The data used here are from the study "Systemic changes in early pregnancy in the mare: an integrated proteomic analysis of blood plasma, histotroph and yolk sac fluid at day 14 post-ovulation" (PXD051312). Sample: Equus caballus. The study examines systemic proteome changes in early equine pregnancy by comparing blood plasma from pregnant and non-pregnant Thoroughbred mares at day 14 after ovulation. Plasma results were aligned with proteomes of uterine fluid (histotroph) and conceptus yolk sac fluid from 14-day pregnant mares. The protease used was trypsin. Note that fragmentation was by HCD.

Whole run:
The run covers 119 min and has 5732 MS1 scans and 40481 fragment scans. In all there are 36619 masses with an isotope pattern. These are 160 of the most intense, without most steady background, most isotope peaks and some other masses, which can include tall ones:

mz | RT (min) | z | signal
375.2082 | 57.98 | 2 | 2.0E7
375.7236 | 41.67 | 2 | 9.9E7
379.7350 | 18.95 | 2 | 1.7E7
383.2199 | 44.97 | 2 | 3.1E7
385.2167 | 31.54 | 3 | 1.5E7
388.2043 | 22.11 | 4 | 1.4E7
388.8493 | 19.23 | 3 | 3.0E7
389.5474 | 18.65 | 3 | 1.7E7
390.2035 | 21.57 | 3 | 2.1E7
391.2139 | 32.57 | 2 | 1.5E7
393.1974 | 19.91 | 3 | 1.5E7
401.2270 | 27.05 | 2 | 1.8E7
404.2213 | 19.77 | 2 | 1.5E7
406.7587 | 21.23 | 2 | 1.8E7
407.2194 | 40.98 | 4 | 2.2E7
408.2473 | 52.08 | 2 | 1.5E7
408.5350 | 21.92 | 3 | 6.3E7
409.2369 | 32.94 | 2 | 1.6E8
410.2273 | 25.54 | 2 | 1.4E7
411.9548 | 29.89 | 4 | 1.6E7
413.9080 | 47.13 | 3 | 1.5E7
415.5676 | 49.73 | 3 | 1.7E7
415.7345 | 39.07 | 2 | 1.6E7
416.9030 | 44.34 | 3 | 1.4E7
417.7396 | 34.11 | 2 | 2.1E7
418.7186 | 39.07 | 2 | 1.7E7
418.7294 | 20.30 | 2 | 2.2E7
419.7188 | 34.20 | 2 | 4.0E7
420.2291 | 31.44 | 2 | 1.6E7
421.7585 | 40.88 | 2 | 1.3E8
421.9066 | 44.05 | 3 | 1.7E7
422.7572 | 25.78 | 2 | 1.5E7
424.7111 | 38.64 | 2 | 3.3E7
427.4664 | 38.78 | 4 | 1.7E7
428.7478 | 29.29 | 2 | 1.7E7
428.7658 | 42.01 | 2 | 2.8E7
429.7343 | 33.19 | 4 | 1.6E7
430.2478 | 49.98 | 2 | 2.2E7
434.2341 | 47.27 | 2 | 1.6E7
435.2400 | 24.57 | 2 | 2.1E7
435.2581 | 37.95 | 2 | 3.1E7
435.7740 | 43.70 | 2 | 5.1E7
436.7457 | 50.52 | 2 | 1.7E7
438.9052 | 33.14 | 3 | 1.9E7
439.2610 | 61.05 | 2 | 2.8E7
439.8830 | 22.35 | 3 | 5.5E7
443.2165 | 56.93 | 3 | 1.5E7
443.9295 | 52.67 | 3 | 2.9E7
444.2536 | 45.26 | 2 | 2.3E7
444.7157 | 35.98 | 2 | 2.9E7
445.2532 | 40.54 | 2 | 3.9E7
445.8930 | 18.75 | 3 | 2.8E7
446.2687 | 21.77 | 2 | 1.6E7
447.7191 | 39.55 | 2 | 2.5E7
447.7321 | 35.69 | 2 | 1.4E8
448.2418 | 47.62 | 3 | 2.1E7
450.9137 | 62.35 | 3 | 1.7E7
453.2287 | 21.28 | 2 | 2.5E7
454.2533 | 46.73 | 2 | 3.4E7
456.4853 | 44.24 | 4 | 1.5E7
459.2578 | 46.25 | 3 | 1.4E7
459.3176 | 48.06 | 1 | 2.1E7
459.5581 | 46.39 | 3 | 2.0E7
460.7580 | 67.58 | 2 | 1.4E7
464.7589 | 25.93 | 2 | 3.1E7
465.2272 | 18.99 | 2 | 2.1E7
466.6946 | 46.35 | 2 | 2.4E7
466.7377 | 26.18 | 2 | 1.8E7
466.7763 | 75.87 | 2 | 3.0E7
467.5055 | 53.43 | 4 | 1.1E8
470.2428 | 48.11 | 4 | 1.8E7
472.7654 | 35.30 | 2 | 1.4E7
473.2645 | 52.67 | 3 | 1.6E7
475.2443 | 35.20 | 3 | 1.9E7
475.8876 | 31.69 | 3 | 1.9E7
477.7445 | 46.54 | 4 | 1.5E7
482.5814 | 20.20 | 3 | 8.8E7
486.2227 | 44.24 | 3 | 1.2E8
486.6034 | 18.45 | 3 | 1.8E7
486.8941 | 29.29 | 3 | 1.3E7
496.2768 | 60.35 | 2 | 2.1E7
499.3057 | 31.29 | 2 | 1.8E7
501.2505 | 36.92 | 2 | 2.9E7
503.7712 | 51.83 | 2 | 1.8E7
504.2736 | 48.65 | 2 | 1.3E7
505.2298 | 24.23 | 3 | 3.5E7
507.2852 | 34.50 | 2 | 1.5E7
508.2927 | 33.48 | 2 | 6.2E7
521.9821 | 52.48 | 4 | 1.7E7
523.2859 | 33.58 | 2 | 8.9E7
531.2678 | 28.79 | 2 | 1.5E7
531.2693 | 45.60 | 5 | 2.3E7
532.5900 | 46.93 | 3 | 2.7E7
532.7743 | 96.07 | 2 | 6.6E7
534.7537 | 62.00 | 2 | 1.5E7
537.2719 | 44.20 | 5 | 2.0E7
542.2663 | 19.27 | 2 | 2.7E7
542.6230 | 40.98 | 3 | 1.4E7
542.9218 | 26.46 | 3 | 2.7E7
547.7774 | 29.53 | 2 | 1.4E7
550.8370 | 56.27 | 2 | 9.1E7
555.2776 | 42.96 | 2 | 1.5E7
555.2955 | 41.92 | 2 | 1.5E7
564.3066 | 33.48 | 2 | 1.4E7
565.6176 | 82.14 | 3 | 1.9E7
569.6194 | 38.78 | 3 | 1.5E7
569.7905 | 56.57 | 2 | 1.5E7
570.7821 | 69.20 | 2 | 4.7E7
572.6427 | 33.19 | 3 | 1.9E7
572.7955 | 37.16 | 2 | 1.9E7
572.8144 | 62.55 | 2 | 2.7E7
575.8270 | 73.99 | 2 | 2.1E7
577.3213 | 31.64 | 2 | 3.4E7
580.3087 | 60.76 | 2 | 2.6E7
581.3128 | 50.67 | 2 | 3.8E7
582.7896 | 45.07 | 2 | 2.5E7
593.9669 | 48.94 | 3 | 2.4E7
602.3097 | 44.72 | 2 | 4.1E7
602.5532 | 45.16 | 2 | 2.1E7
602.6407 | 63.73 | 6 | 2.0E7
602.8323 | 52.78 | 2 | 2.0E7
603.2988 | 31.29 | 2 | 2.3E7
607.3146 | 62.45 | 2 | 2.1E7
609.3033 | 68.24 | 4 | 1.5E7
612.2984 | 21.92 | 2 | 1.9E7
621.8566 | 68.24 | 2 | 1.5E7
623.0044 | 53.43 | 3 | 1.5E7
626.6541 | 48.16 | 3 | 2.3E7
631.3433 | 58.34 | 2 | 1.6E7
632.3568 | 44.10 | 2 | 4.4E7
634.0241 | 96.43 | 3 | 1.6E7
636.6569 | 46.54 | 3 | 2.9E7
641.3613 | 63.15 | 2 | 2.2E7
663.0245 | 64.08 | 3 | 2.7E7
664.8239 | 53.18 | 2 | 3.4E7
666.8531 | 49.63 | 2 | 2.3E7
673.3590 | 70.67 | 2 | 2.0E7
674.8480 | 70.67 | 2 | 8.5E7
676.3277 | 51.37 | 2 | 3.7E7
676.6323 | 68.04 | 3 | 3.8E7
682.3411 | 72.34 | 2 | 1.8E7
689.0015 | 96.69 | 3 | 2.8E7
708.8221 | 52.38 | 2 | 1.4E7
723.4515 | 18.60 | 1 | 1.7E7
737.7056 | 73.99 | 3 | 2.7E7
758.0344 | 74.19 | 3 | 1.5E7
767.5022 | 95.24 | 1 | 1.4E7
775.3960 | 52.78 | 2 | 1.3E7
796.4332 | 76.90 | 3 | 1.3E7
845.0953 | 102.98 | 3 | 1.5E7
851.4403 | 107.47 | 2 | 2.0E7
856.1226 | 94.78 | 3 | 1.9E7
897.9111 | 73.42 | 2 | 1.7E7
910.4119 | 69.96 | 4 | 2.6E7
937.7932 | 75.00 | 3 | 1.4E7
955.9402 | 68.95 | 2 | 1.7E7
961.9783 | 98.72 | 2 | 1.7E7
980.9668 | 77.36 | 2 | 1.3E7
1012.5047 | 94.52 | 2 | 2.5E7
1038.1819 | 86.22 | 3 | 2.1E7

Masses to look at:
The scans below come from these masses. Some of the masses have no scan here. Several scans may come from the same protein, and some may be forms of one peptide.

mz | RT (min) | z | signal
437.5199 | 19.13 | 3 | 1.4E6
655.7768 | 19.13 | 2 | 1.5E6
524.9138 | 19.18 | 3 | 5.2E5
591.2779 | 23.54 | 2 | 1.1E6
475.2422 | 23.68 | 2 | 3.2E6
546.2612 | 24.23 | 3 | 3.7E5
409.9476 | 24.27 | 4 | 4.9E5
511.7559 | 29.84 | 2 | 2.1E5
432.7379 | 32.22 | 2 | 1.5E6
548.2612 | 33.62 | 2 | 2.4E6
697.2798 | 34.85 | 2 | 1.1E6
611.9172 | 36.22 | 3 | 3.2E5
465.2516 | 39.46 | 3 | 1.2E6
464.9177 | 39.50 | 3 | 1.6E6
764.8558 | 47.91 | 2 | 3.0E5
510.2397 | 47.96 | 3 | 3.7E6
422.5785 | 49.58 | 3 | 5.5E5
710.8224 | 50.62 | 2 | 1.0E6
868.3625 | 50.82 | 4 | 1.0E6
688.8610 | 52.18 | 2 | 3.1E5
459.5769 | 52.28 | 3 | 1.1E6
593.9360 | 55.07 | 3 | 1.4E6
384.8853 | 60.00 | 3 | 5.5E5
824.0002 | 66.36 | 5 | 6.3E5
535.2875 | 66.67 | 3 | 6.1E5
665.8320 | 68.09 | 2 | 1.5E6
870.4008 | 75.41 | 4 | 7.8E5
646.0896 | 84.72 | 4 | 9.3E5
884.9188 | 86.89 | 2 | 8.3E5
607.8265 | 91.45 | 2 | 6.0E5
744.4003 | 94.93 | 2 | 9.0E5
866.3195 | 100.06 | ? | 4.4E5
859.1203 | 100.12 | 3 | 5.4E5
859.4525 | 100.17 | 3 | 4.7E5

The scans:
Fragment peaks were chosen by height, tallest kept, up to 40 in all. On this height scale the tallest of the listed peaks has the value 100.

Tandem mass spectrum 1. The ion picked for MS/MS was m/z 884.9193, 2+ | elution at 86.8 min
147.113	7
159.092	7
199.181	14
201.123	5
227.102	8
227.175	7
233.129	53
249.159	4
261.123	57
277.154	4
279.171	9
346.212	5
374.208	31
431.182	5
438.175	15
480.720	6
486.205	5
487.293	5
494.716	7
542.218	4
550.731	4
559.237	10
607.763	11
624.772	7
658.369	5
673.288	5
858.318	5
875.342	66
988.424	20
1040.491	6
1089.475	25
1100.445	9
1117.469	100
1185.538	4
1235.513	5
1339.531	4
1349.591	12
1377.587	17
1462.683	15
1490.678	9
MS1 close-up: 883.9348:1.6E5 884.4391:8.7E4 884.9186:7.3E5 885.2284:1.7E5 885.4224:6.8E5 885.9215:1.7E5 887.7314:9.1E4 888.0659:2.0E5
Top hit: NC(cam)RQNSDIEPYLIF (almost certain)
What each peak is: 1117.469 is b9, 875.342 is b7, 261.123 is int. PY, 233.129 is int. PY-CO, 374.208 is int. PYL, 1089.475 is a9, 988.424 is b8, 1377.587 is b11, 438.175 is b7++, 1462.683 is a12, 199.181 is int. LI-CO, 1349.591 is a11, 607.763 is b10++, 559.237 is b4, 1100.445 is b9-NH3, 1490.678 is b12, 279.171 is y2, 227.102 is int. EP, 494.716 is b8++, 227.175 is int. LI, 858.318 is b7-NH3, 673.288 is b5, 431.182 is b3, 487.293 is int. PYLI, 486.205 is b8-NH3++, 542.218 is b4-NH3, 249.159 is int. YL-CO, 550.731 is b9-NH3++, 277.154 is int. YL

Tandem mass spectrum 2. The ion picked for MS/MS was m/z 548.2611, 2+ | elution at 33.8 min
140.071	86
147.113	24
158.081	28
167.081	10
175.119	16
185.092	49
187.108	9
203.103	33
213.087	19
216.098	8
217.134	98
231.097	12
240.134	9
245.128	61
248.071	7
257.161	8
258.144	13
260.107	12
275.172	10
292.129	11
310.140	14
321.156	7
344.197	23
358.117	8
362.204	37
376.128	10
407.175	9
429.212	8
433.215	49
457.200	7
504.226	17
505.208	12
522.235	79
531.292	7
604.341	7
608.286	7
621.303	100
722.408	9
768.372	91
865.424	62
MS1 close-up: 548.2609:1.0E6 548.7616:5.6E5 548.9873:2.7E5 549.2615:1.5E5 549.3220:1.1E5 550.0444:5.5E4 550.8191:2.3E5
Top hit: ETPFVC(cam)SQK (almost certain)
What each peak is: 621.303 is y5, 217.134 is int. PF-CO, 768.372 is y6, 522.235 is y4, 865.424 is y7, 245.128 is int. PF, 433.215 is y7++, 362.204 is y3, 203.103 is a2, 147.113 is y1, 344.197 is y3-H2O, 213.087 is b2-H2O, 504.226 is y4-H2O, 310.140 is b3-H2O, 258.144 is y2-NH3, 231.097 is b2, 260.107 is int. VC(cam), 505.208 is y4-NH3, 275.172 is y2, 376.128 is int. C(cam)SQ, 407.175 is int. FVC(cam), 358.117 is int. C(cam)SQ-H2O, 257.161 is y2-H2O, 216.098 is int. SQ, 248.071 is int. C(cam)S

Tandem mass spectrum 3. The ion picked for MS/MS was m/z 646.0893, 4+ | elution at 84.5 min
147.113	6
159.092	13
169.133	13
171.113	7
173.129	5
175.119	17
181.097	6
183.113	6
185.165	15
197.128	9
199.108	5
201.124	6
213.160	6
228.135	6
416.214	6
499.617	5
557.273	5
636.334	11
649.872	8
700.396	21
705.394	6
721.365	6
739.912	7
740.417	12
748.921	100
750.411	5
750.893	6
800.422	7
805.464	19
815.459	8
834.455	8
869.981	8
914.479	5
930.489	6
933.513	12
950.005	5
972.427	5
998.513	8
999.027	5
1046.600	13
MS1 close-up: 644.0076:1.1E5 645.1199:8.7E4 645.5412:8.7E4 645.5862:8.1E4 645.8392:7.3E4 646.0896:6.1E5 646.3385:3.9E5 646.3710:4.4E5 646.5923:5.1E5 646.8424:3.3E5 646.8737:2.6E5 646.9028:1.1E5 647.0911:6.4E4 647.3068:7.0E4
Top hit: ASKEPDNTELPTVIRDNINWLR (highly likely)
What each peak is: 748.921 is y12++, 700.396 is y11++, 805.464 is y13++, 175.119 is y1, 185.165 is int. VI-CO, 159.092 is Imm-W, 740.417 is y12-H2O++ M+1, 815.459 is y6, 869.981 is y14++, 649.872 is y10++, 739.912 is y12-H2O++, 171.113 is int. PT-CO, 228.135 is int. NI, 201.124 is int. TV, 930.489 is y7, 416.214 is b4, 181.097 is int. PT-H2O, 183.113 is int. TV-H2O, 213.160 is int. VI, 199.108 is int. PT, 173.129 is int. TV-CO, 499.617 is y12+++, 972.427 is b9

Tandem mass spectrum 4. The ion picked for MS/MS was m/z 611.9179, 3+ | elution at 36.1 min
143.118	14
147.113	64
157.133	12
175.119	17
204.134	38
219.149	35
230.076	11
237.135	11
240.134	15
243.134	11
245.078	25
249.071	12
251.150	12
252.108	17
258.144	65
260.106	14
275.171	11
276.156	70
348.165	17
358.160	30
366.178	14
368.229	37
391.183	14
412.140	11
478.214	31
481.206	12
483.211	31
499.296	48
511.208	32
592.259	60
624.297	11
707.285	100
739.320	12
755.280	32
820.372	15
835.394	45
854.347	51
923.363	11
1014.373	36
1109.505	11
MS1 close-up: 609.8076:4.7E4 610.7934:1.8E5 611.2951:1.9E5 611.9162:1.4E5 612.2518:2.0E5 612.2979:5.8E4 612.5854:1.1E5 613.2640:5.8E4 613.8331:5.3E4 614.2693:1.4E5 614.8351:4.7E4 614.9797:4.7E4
Top hit: VC(cam)NHLDDC(cam)LDNSDEK (almost certain)
What each peak is: 707.285 is y6, 276.156 is y2, 258.144 is y2-H2O, 147.113 is y1, 592.259 is y5, 854.347 is b7, 1014.373 is b8, 511.208 is b4, 478.214 is y4, 483.211 is a4, 245.078 is int. DE, 252.108 is int. NH, 820.372 is y7, 260.106 is b2, 391.183 is y3, 366.178 is int. HLD, 739.320 is b6, 481.206 is int. HLDD, 251.150 is int. HL, 624.297 is b5, 230.076 is int. DN, 412.140 is int. C(cam)NH

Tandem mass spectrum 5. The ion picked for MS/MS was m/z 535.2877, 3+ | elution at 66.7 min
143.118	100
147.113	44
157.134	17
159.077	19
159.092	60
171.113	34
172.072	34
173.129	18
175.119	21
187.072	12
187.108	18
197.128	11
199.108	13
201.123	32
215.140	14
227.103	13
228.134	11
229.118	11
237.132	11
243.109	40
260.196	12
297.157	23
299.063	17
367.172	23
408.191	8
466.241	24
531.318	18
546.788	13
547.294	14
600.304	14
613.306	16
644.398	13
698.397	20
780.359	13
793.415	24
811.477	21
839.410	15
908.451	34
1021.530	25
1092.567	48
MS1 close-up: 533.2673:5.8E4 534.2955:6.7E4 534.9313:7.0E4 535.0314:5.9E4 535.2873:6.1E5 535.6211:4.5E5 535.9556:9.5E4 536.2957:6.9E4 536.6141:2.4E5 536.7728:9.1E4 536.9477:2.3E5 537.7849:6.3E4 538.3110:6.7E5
Top hit: GLGNAVALDFDRVEK (almost certain)
What each peak is: 143.118 is a2, 1092.567 is y9, 147.113 is y1, 243.109 is int. GNA, 908.451 is y7, 171.113 is b2, 1021.530 is y8, 793.415 is y6, 547.294 is y9++ M+1, 546.788 is y9++, 228.134 is b3

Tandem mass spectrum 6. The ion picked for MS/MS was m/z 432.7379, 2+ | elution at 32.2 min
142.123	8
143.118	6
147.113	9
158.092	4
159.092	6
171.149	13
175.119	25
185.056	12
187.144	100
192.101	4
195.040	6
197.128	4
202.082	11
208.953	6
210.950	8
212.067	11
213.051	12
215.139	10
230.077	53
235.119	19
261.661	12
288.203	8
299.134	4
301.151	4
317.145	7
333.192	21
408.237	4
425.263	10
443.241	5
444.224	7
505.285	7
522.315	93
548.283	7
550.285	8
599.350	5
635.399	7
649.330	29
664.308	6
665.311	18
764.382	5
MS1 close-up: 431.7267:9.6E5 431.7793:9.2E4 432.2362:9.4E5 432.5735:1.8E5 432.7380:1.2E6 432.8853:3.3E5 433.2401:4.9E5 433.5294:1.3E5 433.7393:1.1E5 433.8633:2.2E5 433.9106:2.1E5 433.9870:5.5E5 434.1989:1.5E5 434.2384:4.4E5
Top hit: DNIPHLR (almost certain)
What each peak is: 522.315 is y4, 230.077 is b2, 175.119 is y1, 235.119 is int. PH, 213.051 is b2-NH3, 261.661 is y4++, 202.082 is a2, 212.067 is b2-H2O, 425.263 is y3, 288.203 is y2, 505.285 is y4-NH3, 635.399 is y5, 158.092 is y1-NH3, 408.237 is y3-NH3

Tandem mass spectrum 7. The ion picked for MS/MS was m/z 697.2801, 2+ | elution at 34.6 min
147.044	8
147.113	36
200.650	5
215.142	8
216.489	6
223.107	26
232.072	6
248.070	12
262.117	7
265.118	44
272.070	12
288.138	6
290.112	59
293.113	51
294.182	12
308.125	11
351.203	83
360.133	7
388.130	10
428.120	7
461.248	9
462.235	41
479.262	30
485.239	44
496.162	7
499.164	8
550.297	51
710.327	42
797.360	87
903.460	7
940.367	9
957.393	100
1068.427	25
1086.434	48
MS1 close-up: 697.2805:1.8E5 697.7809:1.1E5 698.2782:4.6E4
Top hit: GSYEC(cam)SC(cam)AQGFK (almost certain)
What each peak is: 957.393 is y8, 797.360 is y7, 351.203 is y3, 290.112 is b3-H2O, 550.297 is y5, 293.113 is int. YE, 1086.434 is y9, 265.118 is int. YE-CO, 710.327 is y6, 462.235 is y4-NH3, 147.113 is y1, 479.262 is y4, 1068.427 is y9-H2O, 294.182 is y2, 248.070 is int. C(cam)S, 308.125 is b3, 940.367 is y8-NH3, 461.248 is y4-H2O, 360.133 is int. C(cam)AQ

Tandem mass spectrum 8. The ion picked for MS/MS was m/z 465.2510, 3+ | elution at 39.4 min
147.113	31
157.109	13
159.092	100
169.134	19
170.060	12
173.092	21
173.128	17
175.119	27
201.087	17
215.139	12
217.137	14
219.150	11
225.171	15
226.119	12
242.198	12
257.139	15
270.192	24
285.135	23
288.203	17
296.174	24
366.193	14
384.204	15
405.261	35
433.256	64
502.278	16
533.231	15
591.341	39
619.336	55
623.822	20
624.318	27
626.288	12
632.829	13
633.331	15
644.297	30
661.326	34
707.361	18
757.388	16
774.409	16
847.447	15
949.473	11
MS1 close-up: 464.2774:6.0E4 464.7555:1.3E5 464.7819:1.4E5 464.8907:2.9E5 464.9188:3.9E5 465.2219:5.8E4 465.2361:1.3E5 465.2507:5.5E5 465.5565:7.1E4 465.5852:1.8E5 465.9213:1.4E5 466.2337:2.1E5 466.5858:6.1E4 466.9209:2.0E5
Top hit: RLYWIDRENK via the M+1 peak (almost certain)
What each peak is: 159.092 is Imm-W, 433.256 is b3, 619.336 is b4, 591.341 is a4, 405.261 is a3, 661.326 is y5, 147.113 is y1, 644.297 is y5-NH3, 624.318 is b9++ M+1, 270.192 is b2, 623.822 is b9++, 502.278 is b7++, 774.409 is y6, 757.388 is y6-NH3, 847.447 is b6, 242.198 is a2

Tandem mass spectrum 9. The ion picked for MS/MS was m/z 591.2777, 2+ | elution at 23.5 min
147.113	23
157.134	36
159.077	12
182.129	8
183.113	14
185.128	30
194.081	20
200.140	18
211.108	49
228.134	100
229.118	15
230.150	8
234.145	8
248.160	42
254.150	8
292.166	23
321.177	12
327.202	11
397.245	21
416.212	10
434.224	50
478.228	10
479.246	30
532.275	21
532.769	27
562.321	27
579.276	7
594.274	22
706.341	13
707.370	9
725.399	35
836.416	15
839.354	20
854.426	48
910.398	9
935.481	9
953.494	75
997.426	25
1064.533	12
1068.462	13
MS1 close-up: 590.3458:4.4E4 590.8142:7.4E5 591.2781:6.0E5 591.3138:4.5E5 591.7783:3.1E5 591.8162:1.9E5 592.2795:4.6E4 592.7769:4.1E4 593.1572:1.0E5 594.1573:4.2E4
Top hit: IASANMDGTSSK (almost certain)
What each peak is: 157.134 is a2, 185.128 is b2, 479.246 is y5, 997.426 is y10, 147.113 is y1, 594.274 is y6, 839.354 is y8, 1068.462 is y11, 321.177 is y3, 910.398 is y9, 254.150 is b3-H2O, 234.145 is y2
Likely also present: VQVEYKGETK, charge 2, m/z 590.81; its peaks: 228.134 is b2, 248.160 is y2, 327.202 is b3, 434.224 is y4, 562.321 is y5, 854.426 is y7, 953.494 is y8

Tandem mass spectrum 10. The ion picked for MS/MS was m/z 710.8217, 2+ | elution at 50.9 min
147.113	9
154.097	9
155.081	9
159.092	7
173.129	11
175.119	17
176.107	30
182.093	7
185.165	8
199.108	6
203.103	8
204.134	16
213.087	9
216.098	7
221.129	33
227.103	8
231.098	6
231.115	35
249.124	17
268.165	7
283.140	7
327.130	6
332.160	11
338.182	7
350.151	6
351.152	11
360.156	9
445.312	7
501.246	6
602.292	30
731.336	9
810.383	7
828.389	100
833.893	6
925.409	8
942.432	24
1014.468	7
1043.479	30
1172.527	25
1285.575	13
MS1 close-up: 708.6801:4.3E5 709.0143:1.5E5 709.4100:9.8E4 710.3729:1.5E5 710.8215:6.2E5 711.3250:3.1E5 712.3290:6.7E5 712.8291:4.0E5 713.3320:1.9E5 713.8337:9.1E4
Top hit: FTETNPETYYR (almost certain)
What each peak is: 828.389 is y6, 231.115 is b2-H2O, 221.129 is a2, 1043.479 is y8, 602.292 is y4, 1172.527 is y9, 942.432 is y7, 175.119 is y1, 249.124 is b2, 360.156 is b3-H2O, 213.087 is int. TE-H2O, 731.336 is y5, 203.103 is int. TE-CO, 925.409 is y7-NH3, 227.103 is int. PE, 810.383 is y6-H2O, 338.182 is y2, 216.098 is int. TN, 501.246 is y3, 231.098 is int. TE, 199.108 is int. PE-CO

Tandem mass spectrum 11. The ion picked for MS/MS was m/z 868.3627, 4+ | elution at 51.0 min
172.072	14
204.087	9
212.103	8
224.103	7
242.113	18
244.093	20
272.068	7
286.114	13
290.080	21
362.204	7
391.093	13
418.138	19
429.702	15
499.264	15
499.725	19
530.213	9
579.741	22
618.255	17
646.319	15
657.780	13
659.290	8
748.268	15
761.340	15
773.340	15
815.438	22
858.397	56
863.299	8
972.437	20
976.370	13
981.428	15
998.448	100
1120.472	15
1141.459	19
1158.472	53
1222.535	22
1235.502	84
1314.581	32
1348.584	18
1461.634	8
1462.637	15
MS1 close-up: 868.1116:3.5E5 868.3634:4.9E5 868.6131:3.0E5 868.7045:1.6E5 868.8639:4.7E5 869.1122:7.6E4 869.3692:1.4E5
Top hit: ASTLDRNSC(cam)DDINEC(cam)EQFGVC(cam)PQNC(cam)HNTK via the M+1 peak (highly likely)
What each peak is: 998.448 is y8, 1235.502 is b11, 1158.472 is y9, 1314.581 is y11, 579.741 is y9++, 290.080 is int. EC(cam), 244.093 is int. NE, 418.138 is int. C(cam)EQ, 1141.459 is y9-NH3, 499.725 is y8++, 242.113 is b3-H2O, 1348.584 is b12, 618.255 is b11++, 1120.472 is b10, 1462.637 is b13, 773.340 is y6, 981.428 is y8-NH3, 499.264 is y4, 391.093 is int. C(cam)DD, 657.780 is y11++, 659.290 is y5, 1461.634 is y12, 362.204 is y3, 272.068 is int. EC(cam)-H2O

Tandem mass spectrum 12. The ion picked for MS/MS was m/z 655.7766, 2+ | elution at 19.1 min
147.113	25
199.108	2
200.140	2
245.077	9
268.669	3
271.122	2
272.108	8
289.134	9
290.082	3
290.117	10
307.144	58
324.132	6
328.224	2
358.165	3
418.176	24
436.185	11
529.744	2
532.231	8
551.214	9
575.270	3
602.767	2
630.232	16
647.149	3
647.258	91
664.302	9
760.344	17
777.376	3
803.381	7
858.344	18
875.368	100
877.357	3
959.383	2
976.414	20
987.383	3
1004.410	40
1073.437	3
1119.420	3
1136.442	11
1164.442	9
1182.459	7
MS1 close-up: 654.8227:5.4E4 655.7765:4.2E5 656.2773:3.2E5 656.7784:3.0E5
Top hit: RTC(cam)NDIDEC(cam)K (almost certain)
What each peak is: 875.368 is b7, 647.258 is b5, 307.144 is y2, 1004.410 is b8, 147.113 is y1, 418.176 is y3-H2O, 976.414 is a8, 858.344 is b7-NH3, 760.344 is b6, 630.232 is b5-NH3, 1136.442 is y9-H2O, 436.185 is y3, 290.117 is y2-NH3, 664.302 is y5, 289.134 is y2-H2O, 551.214 is y4, 245.077 is int. DE, 1164.442 is b9, 532.231 is b4, 324.132 is b5++, 290.082 is int. EC(cam), 987.383 is b8-NH3

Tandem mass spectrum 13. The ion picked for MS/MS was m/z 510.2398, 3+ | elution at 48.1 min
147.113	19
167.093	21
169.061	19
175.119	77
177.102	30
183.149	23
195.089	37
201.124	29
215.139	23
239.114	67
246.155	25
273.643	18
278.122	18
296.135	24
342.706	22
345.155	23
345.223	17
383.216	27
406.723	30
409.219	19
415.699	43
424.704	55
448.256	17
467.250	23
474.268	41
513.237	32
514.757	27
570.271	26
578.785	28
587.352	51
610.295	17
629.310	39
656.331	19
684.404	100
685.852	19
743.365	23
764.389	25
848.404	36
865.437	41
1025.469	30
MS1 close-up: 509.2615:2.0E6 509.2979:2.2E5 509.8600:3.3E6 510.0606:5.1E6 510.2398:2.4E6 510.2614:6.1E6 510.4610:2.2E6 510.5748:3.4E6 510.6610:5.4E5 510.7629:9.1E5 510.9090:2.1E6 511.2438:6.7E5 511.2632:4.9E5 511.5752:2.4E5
Top hit: EGGFIC(cam)TC(cam)RPGFK (highly likely)
What each peak is: 424.704 is y7-NH3++, 865.437 is y7, 848.404 is y7-NH3, 513.237 is y8++, 1025.469 is y8, 764.389 is y6, 169.061 is b2-H2O, 147.113 is y1, 448.256 is y4
Likely also present: THGIHTSNIVDLTQTDRC(cam)LHAR, charge 5, m/z 509.86; its peaks: 175.119 is y1, 239.114 is b2, 246.155 is y2, 296.135 is b3, 383.216 is y3, 409.219 is b4, 656.331 is y5

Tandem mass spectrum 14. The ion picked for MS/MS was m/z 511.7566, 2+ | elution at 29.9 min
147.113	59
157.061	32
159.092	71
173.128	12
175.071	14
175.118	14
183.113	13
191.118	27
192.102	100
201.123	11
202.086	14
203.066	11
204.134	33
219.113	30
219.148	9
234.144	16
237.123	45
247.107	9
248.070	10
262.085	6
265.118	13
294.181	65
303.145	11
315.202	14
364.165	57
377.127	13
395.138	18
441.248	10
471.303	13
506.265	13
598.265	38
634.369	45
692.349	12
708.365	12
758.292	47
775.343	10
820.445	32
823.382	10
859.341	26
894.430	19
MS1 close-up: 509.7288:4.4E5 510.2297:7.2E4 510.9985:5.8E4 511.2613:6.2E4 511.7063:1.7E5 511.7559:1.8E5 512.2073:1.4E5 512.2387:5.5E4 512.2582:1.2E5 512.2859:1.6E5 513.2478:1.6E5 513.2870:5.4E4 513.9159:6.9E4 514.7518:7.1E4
Top hit: SDWYRPAK (almost certain)
What each peak is: 159.092 is Imm-W, 147.113 is y1, 634.369 is y5, 820.445 is y6, 315.202 is y3, 175.071 is a2, 471.303 is y4, 201.123 is y2-NH3, 203.066 is b2

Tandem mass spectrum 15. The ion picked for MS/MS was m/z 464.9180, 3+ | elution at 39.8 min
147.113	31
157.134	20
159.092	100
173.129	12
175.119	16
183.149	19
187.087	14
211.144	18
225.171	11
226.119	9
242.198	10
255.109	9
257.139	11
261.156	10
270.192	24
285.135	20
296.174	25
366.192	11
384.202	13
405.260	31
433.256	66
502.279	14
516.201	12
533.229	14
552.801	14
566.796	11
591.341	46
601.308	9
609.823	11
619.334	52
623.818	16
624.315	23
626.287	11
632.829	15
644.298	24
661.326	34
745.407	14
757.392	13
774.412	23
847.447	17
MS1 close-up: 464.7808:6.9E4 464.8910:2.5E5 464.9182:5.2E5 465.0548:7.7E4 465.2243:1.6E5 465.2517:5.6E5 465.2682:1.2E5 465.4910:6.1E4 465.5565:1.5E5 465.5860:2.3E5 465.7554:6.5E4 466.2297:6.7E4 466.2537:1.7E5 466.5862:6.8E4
Top hit: RLYWIDRENK (almost certain)
What each peak is: 159.092 is Imm-W, 433.256 is b3, 619.334 is b4, 591.341 is a4, 661.326 is y5, 405.260 is a3, 147.113 is y1, 644.298 is y5-NH3, 270.192 is b2, 624.315 is b9++ M+1, 774.412 is y6, 847.447 is b6, 623.818 is b9++, 502.279 is b7++, 757.392 is y6-NH3, 566.796 is b8++, 609.823 is y9-H2O++, 242.198 is a2, 261.156 is y2

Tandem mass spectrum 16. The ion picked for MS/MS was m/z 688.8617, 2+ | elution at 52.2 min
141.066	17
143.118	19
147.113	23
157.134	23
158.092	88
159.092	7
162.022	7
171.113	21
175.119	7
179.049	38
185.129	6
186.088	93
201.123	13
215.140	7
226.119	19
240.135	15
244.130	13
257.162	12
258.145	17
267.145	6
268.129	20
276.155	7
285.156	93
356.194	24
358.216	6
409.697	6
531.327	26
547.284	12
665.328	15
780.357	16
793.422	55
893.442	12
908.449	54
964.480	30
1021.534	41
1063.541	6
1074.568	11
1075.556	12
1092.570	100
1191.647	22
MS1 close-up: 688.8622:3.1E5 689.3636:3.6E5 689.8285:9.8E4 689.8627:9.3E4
Relative to scan 5, this peptide measures about 227.13 Da lighter. The peaks in common include scan 5's y1, y6, y7, y8 and y9.
Top hit: NAVALDFDRVEK (almost certain)
What each peak is: 1092.570 is y9, 285.156 is b3, 186.088 is b2, 158.092 is a2, 793.422 is y6, 908.449 is y7, 1021.534 is y8, 531.327 is y4, 356.194 is b4, 157.134 is int. AL-CO, 147.113 is y1, 1191.647 is y10, 171.113 is int. AV, 268.129 is b3-NH3, 143.118 is int. AV-CO, 258.145 is y2-H2O, 257.162 is a3, 1074.568 is y9-H2O, 276.155 is y2, 267.145 is b3-H2O, 185.129 is int. AL

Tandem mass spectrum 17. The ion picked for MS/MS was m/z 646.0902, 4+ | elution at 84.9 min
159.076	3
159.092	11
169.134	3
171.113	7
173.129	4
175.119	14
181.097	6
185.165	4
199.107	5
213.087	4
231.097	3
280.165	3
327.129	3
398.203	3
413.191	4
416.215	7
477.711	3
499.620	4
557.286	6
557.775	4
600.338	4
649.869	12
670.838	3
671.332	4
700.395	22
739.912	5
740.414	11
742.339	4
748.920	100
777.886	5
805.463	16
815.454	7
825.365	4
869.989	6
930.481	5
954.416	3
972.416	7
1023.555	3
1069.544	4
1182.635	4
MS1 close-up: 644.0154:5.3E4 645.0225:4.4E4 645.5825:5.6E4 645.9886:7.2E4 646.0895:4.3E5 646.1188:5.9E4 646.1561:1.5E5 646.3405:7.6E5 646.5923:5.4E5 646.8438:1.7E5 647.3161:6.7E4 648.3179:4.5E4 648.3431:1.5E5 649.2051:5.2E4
The same precursor as scan 3 and at about the same time. Recurring here: that scan's y6, y7, y10++, y11++, y12++, y12+++, y13++ and y14++.
Top hit: ASKEPDNTELPTVIRDNINWLR (almost certain)
What each peak is: 748.920 is y12++, 700.395 is y11++, 805.463 is y13++, 175.119 is y1, 649.869 is y10++, 159.092 is Imm-W, 740.414 is y12-NH3++, 416.215 is b4, 815.454 is y6, 171.113 is int. PT-CO, 869.989 is y14++, 181.097 is int. PT-H2O, 739.912 is y12-H2O++, 930.481 is y7, 199.107 is int. PT, 413.191 is b8-H2O++, 1182.635 is y9-NH3, 499.620 is y12+++, 600.338 is y9++, 742.339 is b7, 213.087 is int. PD, 327.129 is int. PDN, 398.203 is b4-H2O, 159.076 is b2, 954.416 is b9-H2O, 477.711 is b9-H2O++, 231.097 is int. TE

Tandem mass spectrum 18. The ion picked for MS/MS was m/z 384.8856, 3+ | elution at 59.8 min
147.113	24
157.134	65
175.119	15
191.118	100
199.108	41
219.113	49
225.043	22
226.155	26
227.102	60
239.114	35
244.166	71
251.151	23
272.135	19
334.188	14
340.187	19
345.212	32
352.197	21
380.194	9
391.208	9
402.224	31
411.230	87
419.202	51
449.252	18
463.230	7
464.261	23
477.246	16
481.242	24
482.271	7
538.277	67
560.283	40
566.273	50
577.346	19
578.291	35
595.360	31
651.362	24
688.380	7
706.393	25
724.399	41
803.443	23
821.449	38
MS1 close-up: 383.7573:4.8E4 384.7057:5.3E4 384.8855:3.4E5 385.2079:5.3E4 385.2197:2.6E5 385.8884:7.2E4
Top hit: FALPELHTPK (almost certain)
What each peak is: 191.118 is a2, 411.230 is y7++, 244.166 is y2, 227.102 is int. PE, 219.113 is b2, 724.399 is y6, 199.108 is int. TP, 821.449 is y7, 239.114 is int. HT, 578.291 is int. PELHT, 345.212 is y3, 595.360 is y5, 402.224 is y7-H2O++, 226.155 is y2-H2O, 706.393 is y6-H2O, 481.242 is int. ELHT, 147.113 is y1, 803.443 is y7-H2O, 464.261 is y4-H2O, 251.151 is int. LH, 352.197 is int. LHT, 577.346 is y5-H2O, 340.187 is int. LPE, 449.252 is int. LHTP, 477.246 is int. PELH, 334.188 is int. LHT-H2O, 380.194 is int. ELH, 482.271 is y4

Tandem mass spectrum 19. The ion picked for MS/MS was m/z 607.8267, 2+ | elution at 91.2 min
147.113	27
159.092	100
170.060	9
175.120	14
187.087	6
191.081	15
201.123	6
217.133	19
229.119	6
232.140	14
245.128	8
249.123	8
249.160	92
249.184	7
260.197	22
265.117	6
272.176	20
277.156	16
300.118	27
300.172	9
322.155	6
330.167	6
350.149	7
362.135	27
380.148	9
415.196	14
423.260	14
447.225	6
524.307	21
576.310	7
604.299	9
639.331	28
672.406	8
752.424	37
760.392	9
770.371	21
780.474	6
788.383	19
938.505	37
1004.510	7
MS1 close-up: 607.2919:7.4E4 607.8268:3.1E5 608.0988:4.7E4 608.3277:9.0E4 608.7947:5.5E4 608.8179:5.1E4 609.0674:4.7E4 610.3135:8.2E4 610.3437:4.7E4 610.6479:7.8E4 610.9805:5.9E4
Top hit: LYWLDTYLK (almost certain)
What each peak is: 159.092 is Imm-W, 249.160 is a2, 752.424 is y6, 938.505 is y7, 639.331 is y5, 362.135 is int. DTY-H2O, 147.113 is y1, 260.197 is y2, 524.307 is y4, 272.176 is int. WL-CO, 277.156 is b2, 423.260 is y3, 415.196 is int. WLD, 380.148 is int. DTY, 300.172 is int. WL, 350.149 is int. YW, 576.310 is b4, 322.155 is int. YW-CO, 330.167 is int. LDT, 229.119 is int. LD, 201.123 is int. LD-CO, 265.117 is int. TY

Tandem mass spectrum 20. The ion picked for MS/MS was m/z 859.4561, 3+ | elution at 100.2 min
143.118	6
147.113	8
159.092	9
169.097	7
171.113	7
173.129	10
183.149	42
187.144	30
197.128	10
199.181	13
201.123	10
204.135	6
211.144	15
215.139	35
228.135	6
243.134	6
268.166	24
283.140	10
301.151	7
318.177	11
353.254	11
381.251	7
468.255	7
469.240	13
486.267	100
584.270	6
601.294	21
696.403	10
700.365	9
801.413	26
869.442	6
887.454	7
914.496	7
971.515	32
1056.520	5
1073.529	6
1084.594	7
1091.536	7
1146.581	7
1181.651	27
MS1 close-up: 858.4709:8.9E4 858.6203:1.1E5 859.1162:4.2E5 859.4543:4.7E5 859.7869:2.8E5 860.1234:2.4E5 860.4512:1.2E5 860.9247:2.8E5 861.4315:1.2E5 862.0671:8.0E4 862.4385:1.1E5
Top hit: TLITNDGTAFGVGFPIGITVDPANGK via the M+1 peak (almost certain)
What each peak is: 486.267 is y5, 183.149 is int. PI-CO, 215.139 is b2, 971.515 is y10, 187.144 is a2, 1181.651 is y12, 801.413 is y8, 268.166 is int. PIG, 601.294 is y6, 211.144 is int. PI, 469.240 is y5-NH3, 318.177 is y3, 201.123 is int. TV, 173.129 is int. TV-CO, 197.128 is b2-H2O, 283.140 is int. PAN, 700.365 is y7, 147.113 is y1, 914.496 is y9, 1084.594 is y11, 301.151 is y6++, 381.251 is int. PIGI, 169.097 is int. PA, 1091.536 is b11, 887.454 is b9, 171.113 is int. IG, 869.442 is b9-H2O, 143.118 is int. IG-CO, 1073.529 is b11-H2O, 204.135 is y2, 584.270 is y6-NH3

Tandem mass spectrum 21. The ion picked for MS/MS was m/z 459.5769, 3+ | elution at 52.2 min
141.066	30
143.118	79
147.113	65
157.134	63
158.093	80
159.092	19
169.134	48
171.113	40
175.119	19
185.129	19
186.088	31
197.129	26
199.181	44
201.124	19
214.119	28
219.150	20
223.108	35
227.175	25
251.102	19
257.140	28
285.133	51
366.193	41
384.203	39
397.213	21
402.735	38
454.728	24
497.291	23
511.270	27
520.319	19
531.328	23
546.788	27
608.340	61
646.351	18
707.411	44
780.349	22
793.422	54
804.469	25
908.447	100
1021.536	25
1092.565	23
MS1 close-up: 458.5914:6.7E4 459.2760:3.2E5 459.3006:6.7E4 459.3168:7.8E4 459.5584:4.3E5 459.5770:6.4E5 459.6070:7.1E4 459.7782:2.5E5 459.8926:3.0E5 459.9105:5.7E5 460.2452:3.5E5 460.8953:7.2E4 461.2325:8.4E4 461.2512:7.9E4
Same neutral mass as scan 16, in a different charge state and at about the same time. Recurring here: scan 16's b2, y1, y4, y6, y7, y8 and y9.
Top hit: NAVALDFDRVEK (almost certain)
What each peak is: 908.447 is y7, 158.093 is a2, 147.113 is y1, 793.422 is y6, 186.088 is b2, 511.270 is y8++, 546.788 is y9++, 1021.536 is y8, 454.728 is y7++, 1092.565 is y9, 531.328 is y4, 397.213 is y6++, 646.351 is y5

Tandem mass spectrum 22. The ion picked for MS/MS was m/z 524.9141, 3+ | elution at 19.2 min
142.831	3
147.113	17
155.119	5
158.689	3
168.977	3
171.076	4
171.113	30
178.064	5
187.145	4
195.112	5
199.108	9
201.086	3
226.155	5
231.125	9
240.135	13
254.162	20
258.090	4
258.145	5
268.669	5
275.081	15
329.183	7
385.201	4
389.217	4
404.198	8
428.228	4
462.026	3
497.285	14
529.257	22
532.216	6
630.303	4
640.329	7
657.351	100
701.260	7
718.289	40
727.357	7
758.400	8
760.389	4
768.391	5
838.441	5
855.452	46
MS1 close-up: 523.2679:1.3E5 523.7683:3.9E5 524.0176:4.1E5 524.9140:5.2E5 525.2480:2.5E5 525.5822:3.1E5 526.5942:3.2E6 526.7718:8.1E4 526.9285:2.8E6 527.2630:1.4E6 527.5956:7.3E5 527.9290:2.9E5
Top hit: KENC(cam)ADPTPRPC(cam)K (almost certain)
What each peak is: 657.351 is y5, 855.452 is y7, 718.289 is b6, 171.113 is int. PT-CO, 254.162 is int. PR, 147.113 is y1, 275.081 is int. NC(cam), 240.135 is b2-H2O, 199.108 is int. PT, 758.400 is y6, 404.198 is y3, 640.329 is y5-NH3, 701.260 is b6-NH3, 329.183 is y5++, 532.216 is b4, 258.145 is b2, 428.228 is y7++, 258.090 is int. PC(cam)

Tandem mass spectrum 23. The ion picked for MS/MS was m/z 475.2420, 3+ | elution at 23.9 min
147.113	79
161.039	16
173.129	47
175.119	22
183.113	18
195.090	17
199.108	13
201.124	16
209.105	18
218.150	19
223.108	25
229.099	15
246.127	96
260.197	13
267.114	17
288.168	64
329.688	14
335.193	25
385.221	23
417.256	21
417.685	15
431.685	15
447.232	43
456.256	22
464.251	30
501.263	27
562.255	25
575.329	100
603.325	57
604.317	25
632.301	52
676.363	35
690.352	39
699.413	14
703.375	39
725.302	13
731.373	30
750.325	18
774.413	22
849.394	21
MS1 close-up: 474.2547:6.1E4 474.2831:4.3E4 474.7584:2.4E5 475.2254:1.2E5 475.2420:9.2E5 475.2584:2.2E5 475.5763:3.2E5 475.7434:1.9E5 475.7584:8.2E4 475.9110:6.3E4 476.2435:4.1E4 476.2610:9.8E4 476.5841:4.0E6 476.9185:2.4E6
Top hit: VERAFMDGTNRK (almost certain)
What each peak is: 575.329 is y5, 147.113 is y1, 288.168 is y5++, 603.325 is b5, 690.352 is y6, 385.221 is b3, 456.256 is b4, 849.394 is b7, 417.256 is y3, 201.124 is a2

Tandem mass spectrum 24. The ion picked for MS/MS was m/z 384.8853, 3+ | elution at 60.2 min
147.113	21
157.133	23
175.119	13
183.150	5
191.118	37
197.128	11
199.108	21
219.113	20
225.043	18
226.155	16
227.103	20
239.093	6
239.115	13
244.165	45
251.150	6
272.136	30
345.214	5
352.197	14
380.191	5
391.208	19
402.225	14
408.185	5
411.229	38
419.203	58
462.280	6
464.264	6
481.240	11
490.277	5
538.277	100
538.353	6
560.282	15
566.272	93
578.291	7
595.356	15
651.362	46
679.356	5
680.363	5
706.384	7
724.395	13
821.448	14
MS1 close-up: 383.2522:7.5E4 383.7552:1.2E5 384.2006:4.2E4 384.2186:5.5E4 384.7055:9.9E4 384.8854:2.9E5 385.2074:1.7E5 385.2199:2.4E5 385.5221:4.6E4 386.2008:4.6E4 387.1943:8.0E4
Same precursor as scan 18 and at about the same time. Shared peaks include that scan's b2, y1, y2, y3, y5, y6, y7 and y7++.
Top hit: FALPELHTPK (almost certain)
What each peak is: 244.165 is y2, 411.229 is y7++, 191.118 is a2, 147.113 is y1, 219.113 is b2, 226.155 is y2-H2O, 595.356 is y5, 352.197 is int. LHT, 821.448 is y7, 402.225 is y7-H2O++, 724.395 is y6, 481.240 is int. ELHT, 706.384 is y6-H2O, 578.291 is int. PELHT, 464.264 is y4-H2O, 345.214 is y3, 380.191 is int. ELH

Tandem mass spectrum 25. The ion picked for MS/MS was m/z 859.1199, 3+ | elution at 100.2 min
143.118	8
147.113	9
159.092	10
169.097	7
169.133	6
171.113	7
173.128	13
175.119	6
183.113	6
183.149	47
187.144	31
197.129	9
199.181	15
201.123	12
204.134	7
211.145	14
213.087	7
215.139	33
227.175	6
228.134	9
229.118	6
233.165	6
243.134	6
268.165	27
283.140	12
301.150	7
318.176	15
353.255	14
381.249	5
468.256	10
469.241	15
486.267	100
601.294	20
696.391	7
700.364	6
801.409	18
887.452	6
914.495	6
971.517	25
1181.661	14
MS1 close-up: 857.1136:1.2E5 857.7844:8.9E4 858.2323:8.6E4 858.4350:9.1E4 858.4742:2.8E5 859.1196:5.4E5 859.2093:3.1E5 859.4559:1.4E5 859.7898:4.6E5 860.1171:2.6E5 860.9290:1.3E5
Top hit: TLITNDGTAFGVGFPIGITVDPANGK (highly likely)
What each peak is: 486.267 is y5, 183.149 is int. PI-CO, 215.139 is b2, 187.144 is a2, 268.165 is int. PIG, 971.517 is y10, 601.294 is y6, 801.409 is y8, 199.181 is int. LI-CO, 318.176 is y3, 469.241 is y5-NH3, 211.145 is int. PI, 1181.661 is y12, 173.128 is int. TV-CO, 283.140 is int. PAN, 201.123 is int. TV, 197.129 is b2-H2O, 147.113 is y1, 143.118 is int. IG-CO, 169.097 is int. PA, 204.134 is y2, 213.087 is int. DP, 171.113 is int. IG, 301.150 is y6++, 227.175 is int. LI, 914.495 is y9, 183.113 is int. TV-H2O, 700.364 is y7, 887.452 is b9, 381.249 is int. PIGI

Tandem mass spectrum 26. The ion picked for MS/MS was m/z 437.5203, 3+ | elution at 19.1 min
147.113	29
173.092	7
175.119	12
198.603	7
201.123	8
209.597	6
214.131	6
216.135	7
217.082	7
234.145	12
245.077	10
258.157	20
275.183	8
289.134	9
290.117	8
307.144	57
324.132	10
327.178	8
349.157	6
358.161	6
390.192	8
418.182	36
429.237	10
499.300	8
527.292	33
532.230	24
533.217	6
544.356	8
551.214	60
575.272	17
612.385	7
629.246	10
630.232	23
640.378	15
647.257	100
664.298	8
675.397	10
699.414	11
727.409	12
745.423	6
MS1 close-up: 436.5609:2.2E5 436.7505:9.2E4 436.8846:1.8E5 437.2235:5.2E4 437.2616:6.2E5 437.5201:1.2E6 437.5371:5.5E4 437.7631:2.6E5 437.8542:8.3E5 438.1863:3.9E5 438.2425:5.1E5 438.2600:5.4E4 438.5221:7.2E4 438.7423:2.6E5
Same neutral mass as scan 12, at another charge and at about the same time. Shared peaks include that scan's b4, b5, b5++, y1, y2, y4 and y5.
Top hit: RTC(cam)NDIDEC(cam)K (almost certain)
What each peak is: 647.257 is b5, 551.214 is y4, 307.144 is y2, 147.113 is y1, 532.230 is b4, 630.232 is b5-NH3, 258.157 is b2, 245.077 is int. DE, 324.132 is b5++, 629.246 is b5-H2O, 289.134 is y2-H2O, 390.192 is a3, 290.117 is y2-NH3, 664.298 is y5, 217.082 is int. DE-CO, 209.597 is b3++, 358.161 is int. IDE

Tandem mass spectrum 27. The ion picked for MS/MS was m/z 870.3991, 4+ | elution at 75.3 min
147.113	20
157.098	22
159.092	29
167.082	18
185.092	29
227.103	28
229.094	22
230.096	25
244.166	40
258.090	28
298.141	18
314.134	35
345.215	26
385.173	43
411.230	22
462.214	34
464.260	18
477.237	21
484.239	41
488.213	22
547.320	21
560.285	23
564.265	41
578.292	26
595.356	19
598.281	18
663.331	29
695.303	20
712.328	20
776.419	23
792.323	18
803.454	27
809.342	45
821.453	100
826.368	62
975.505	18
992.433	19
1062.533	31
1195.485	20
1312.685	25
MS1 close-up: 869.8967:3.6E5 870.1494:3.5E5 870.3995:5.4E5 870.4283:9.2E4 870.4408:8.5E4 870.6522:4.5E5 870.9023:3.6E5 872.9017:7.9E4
Top hit: SPEAVNNNPC(cam)LENN(deam)GGC(cam)SHLC(cam)FALPELHTPK via the M+1 peak (about even) / SPEAVNNNPC(cam)LENNGGC(cam)SHLC(cam)FALPELHTPK via the M+2 peak (less likely) / SPEAVNNNPC(cam)LEN(deam)NGGC(cam)SHLC(cam)FALPELHTPK via the M+1 peak (less likely)
What each peak is (first sequence): 821.453 is y7, 826.368 is b8, 809.342 is b8-NH3, 385.173 is b4, 484.239 is b5, 244.166 is y2, 314.134 is b3, 185.092 is b2, 258.090 is int. PC(cam), 227.103 is int. PE, 578.292 is int. PELHT, 345.215 is y3, 1312.685 is y11, 230.096 is int. PC(cam)-CO, 157.098 is a2, 229.094 is int. NN, 411.230 is y7++, 695.303 is b7-NH3, 712.328 is b7, 147.113 is y1, 595.356 is y5, 167.082 is b2-H2O, 464.260 is y4-H2O, 298.141 is int. PEA, 598.281 is b6

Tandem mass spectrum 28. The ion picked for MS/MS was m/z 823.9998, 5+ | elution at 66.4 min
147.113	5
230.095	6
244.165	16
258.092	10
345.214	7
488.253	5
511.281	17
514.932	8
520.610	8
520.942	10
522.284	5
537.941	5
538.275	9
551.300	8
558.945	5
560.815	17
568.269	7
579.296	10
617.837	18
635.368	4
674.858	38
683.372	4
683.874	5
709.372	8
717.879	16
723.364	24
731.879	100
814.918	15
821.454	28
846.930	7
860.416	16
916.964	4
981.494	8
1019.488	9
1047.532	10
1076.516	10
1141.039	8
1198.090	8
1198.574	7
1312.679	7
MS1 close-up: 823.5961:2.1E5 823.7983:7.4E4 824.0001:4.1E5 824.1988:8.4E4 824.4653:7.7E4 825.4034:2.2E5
Top hit: RVQPRSPEAVNNNPC(cam)LENNGGC(cam)SHLC(cam)FALPELHTPK via the M+3 peak (highly likely)
What each peak is: 731.879 is b13++, 674.858 is b12++, 821.454 is y7, 723.364 is b13-NH3++, 617.837 is b11++, 511.281 is b9++, 560.815 is b10++, 244.165 is y2, 860.416 is b15++, 258.092 is int. PC(cam), 520.942 is b14+++ M+1, 1076.516 is y19++, 1019.488 is y18++, 981.494 is b17++, 520.610 is b14+++, 1141.039 is y20++, 345.214 is y3, 1312.679 is y11, 230.095 is int. PC(cam)-CO, 147.113 is y1, 488.253 is b13+++, 916.964 is b16++

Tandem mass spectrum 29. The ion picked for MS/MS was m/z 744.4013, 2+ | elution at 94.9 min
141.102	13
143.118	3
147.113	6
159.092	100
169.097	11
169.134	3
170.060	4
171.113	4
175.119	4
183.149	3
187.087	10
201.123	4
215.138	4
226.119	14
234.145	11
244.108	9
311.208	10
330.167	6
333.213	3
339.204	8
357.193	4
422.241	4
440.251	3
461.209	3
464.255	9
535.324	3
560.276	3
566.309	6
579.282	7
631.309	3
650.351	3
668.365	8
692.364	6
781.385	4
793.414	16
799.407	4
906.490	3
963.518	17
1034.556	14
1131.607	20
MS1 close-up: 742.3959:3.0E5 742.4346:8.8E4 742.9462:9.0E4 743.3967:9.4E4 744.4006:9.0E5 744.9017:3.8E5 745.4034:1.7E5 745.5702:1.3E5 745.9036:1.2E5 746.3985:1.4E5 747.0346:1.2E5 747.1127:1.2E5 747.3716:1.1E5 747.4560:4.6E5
Top hit: LGWPAGITLDMVSK (almost certain)
What each peak is: 159.092 is Imm-W, 1131.607 is y11, 963.518 is y9, 793.414 is y7, 1034.556 is y10, 226.119 is int. PAG, 141.102 is int. PA-CO, 169.097 is int. PA, 234.145 is y2, 464.255 is y4, 244.108 is int. GW, 339.204 is int. PAGI, 579.282 is y5, 566.309 is y11++, 330.167 is int. TLD, 692.364 is y6, 147.113 is y1, 171.113 is b2, 357.193 is b3, 215.138 is int. IT, 143.118 is a2, 333.213 is y3, 906.490 is y8, 440.251 is int. PAGIT, 461.209 is int. TLDM

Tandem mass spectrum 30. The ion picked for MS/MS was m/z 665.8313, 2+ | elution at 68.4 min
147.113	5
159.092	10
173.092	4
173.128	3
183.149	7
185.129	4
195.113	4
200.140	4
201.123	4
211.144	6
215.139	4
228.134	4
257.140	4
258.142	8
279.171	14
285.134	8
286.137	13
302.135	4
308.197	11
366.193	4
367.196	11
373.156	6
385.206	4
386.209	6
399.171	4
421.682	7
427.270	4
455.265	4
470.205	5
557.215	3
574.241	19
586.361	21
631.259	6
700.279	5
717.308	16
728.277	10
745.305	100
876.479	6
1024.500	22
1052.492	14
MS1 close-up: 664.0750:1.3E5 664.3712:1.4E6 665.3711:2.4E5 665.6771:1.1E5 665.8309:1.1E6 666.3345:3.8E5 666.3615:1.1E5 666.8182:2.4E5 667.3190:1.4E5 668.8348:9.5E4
Top hit: RC(cam)AADGNPPLFL (almost certain)
What each peak is: 745.305 is b7, 1024.500 is a10, 586.361 is y5, 574.241 is b5, 717.308 is a7, 1052.492 is b10, 279.171 is y2, 308.197 is int. PPL, 728.277 is b7-NH3, 183.149 is int. PL-CO, 421.682 is b8++, 211.144 is int. PL, 373.156 is b7++, 631.259 is b6, 470.205 is b9++, 455.265 is int. PPLF, 195.113 is int. PP, 557.215 is b5-NH3

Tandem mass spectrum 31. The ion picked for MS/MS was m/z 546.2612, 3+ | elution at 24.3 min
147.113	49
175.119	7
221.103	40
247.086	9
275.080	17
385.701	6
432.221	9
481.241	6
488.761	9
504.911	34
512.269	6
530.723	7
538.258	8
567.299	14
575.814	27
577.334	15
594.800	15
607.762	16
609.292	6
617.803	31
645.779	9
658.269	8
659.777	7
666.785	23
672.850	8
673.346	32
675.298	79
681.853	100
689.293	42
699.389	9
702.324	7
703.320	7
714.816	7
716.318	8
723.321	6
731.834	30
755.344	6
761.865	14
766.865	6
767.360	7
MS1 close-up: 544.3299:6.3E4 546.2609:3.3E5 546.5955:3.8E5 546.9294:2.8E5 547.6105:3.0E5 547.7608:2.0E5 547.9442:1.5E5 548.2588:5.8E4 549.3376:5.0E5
Top hit: NC(cam)PDRTC(cam)RPGYIK (highly likely)
What each peak is: 681.853 is y11++, 147.113 is y1, 689.293 is b11++, 673.346 is y11-NH3++, 575.814 is y9++, 275.080 is b2, 607.762 is b10++, 577.334 is y5, 761.865 is y12++, 567.299 is y9-NH3++, 488.761 is y8-H2O++, 247.086 is a2, 672.850 is y11-H2O++, 530.723 is b8++

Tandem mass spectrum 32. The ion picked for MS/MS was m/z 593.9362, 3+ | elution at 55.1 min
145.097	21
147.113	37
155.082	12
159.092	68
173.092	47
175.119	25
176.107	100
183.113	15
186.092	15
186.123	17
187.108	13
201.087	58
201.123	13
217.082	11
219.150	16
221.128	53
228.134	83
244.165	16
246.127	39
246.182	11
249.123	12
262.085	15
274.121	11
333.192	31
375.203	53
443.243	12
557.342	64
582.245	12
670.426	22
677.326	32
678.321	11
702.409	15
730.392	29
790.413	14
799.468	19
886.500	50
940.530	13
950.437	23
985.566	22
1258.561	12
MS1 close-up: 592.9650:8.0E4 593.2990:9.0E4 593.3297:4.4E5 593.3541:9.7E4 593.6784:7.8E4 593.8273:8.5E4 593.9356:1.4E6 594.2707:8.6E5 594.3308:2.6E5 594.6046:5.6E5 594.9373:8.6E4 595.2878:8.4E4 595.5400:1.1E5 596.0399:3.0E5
Top hit: FTC(cam)LNGHC(cam)ISEQWK (almost certain)
What each peak is: 159.092 is Imm-W, 221.128 is a2, 147.113 is y1, 677.326 is y5, 333.192 is y2, 950.437 is y7, 790.413 is y6, 443.243 is y3-H2O, 249.123 is b2, 1258.561 is y10

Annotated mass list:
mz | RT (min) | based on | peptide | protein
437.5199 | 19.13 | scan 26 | RTC(cam)NDIDEC(cam)K | LRP2
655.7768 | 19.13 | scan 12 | RTC(cam)NDIDEC(cam)K | LRP2
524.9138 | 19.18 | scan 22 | KENC(cam)ADPTPRPC(cam)K | LRP2
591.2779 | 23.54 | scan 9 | IASANMDGTSSK | LRP2
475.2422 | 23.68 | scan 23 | VERAFMDGTNRK | LRP2
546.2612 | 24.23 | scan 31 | NC(cam)PDRTC(cam)RPGYIK | LRP2
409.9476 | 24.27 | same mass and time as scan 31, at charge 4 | NC(cam)PDRTC(cam)RPGYIK | LRP2
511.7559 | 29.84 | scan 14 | SDWYRPAK | LRP2
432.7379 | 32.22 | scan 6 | DNIPHLR | LRP2
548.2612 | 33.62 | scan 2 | ETPFVC(cam)SQK | LRP2
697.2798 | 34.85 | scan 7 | GSYEC(cam)SC(cam)AQGFK | LRP2
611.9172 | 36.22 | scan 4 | VC(cam)NHLDDC(cam)LDNSDEK | LRP2
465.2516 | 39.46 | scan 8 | RLYWIDRENK via the M+1 peak | LRP2
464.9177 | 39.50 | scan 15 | RLYWIDRENK | LRP2
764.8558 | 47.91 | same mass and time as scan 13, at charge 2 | EGGFIC(cam)TC(cam)RPGFK | LRP2
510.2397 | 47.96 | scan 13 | EGGFIC(cam)TC(cam)RPGFK | LRP2
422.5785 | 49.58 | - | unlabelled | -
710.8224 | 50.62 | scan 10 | FTETNPETYYR | LRP2
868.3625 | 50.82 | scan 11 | ASTLDRNSC(cam)DDINEC(cam)EQFGVC(cam)PQNC(cam)HNTK via the M+1 peak | LRP2
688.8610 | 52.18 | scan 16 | NAVALDFDRVEK | LRP2
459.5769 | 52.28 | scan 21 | NAVALDFDRVEK | LRP2
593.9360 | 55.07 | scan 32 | FTC(cam)LNGHC(cam)ISEQWK | LRP2
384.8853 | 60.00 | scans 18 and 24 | FALPELHTPK | LRP2
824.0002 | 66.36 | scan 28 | RVQPRSPEAVNNNPC(cam)LENNGGC(cam)SHLC(cam)FALPELHTPK via the M+3 peak | LRP2
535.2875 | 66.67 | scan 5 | GLGNAVALDFDRVEK | LRP2
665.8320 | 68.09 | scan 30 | RC(cam)AADGNPPLFL | LRP2
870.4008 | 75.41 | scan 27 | SPEAVNNNPC(cam)LENN(deam)GGC(cam)SHLC(cam)FALPELHTPK via the M+1 peak (uncertain) | LRP2
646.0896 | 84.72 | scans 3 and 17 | ASKEPDNTELPTVIRDNINWLR | LRP2
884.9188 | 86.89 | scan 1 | NC(cam)RQNSDIEPYLIF | LRP2
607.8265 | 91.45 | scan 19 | LYWLDTYLK | LRP2
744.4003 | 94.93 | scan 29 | LGWPAGITLDMVSK | LRP2
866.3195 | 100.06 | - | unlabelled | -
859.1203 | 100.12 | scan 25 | TLITNDGTAFGVGFPIGITVDPANGK | LRP2
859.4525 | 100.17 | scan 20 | TLITNDGTAFGVGFPIGITVDPANGK via the M+1 peak | LRP2

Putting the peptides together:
- Scans 1, 2, 3, 4, 5, 6, 7, 8, 9, 10, 11, 12, 13, 14, 15, 16, 17, 18, 19, 20, 21, 22, 23, 24, 25, 26, 27, 28, 29, 30, 31 and 32: 26 peptides of Low-density lipoprotein receptor-related protein 2 (LRP2, F6ZGI6). These scans cover residues 543-554, 561-574, 635-645, 848-855, 1865-1890, 1906-1917, 2005-2011, 2309-2330, 2338-2373, 2711-2724, 2822-2834, 3099-3113, 3154-3172, 3196-3209, 3231-3255, 3290-3298, 3923-3935, 3990-4043 and 4052-4063 of its 4662 residues.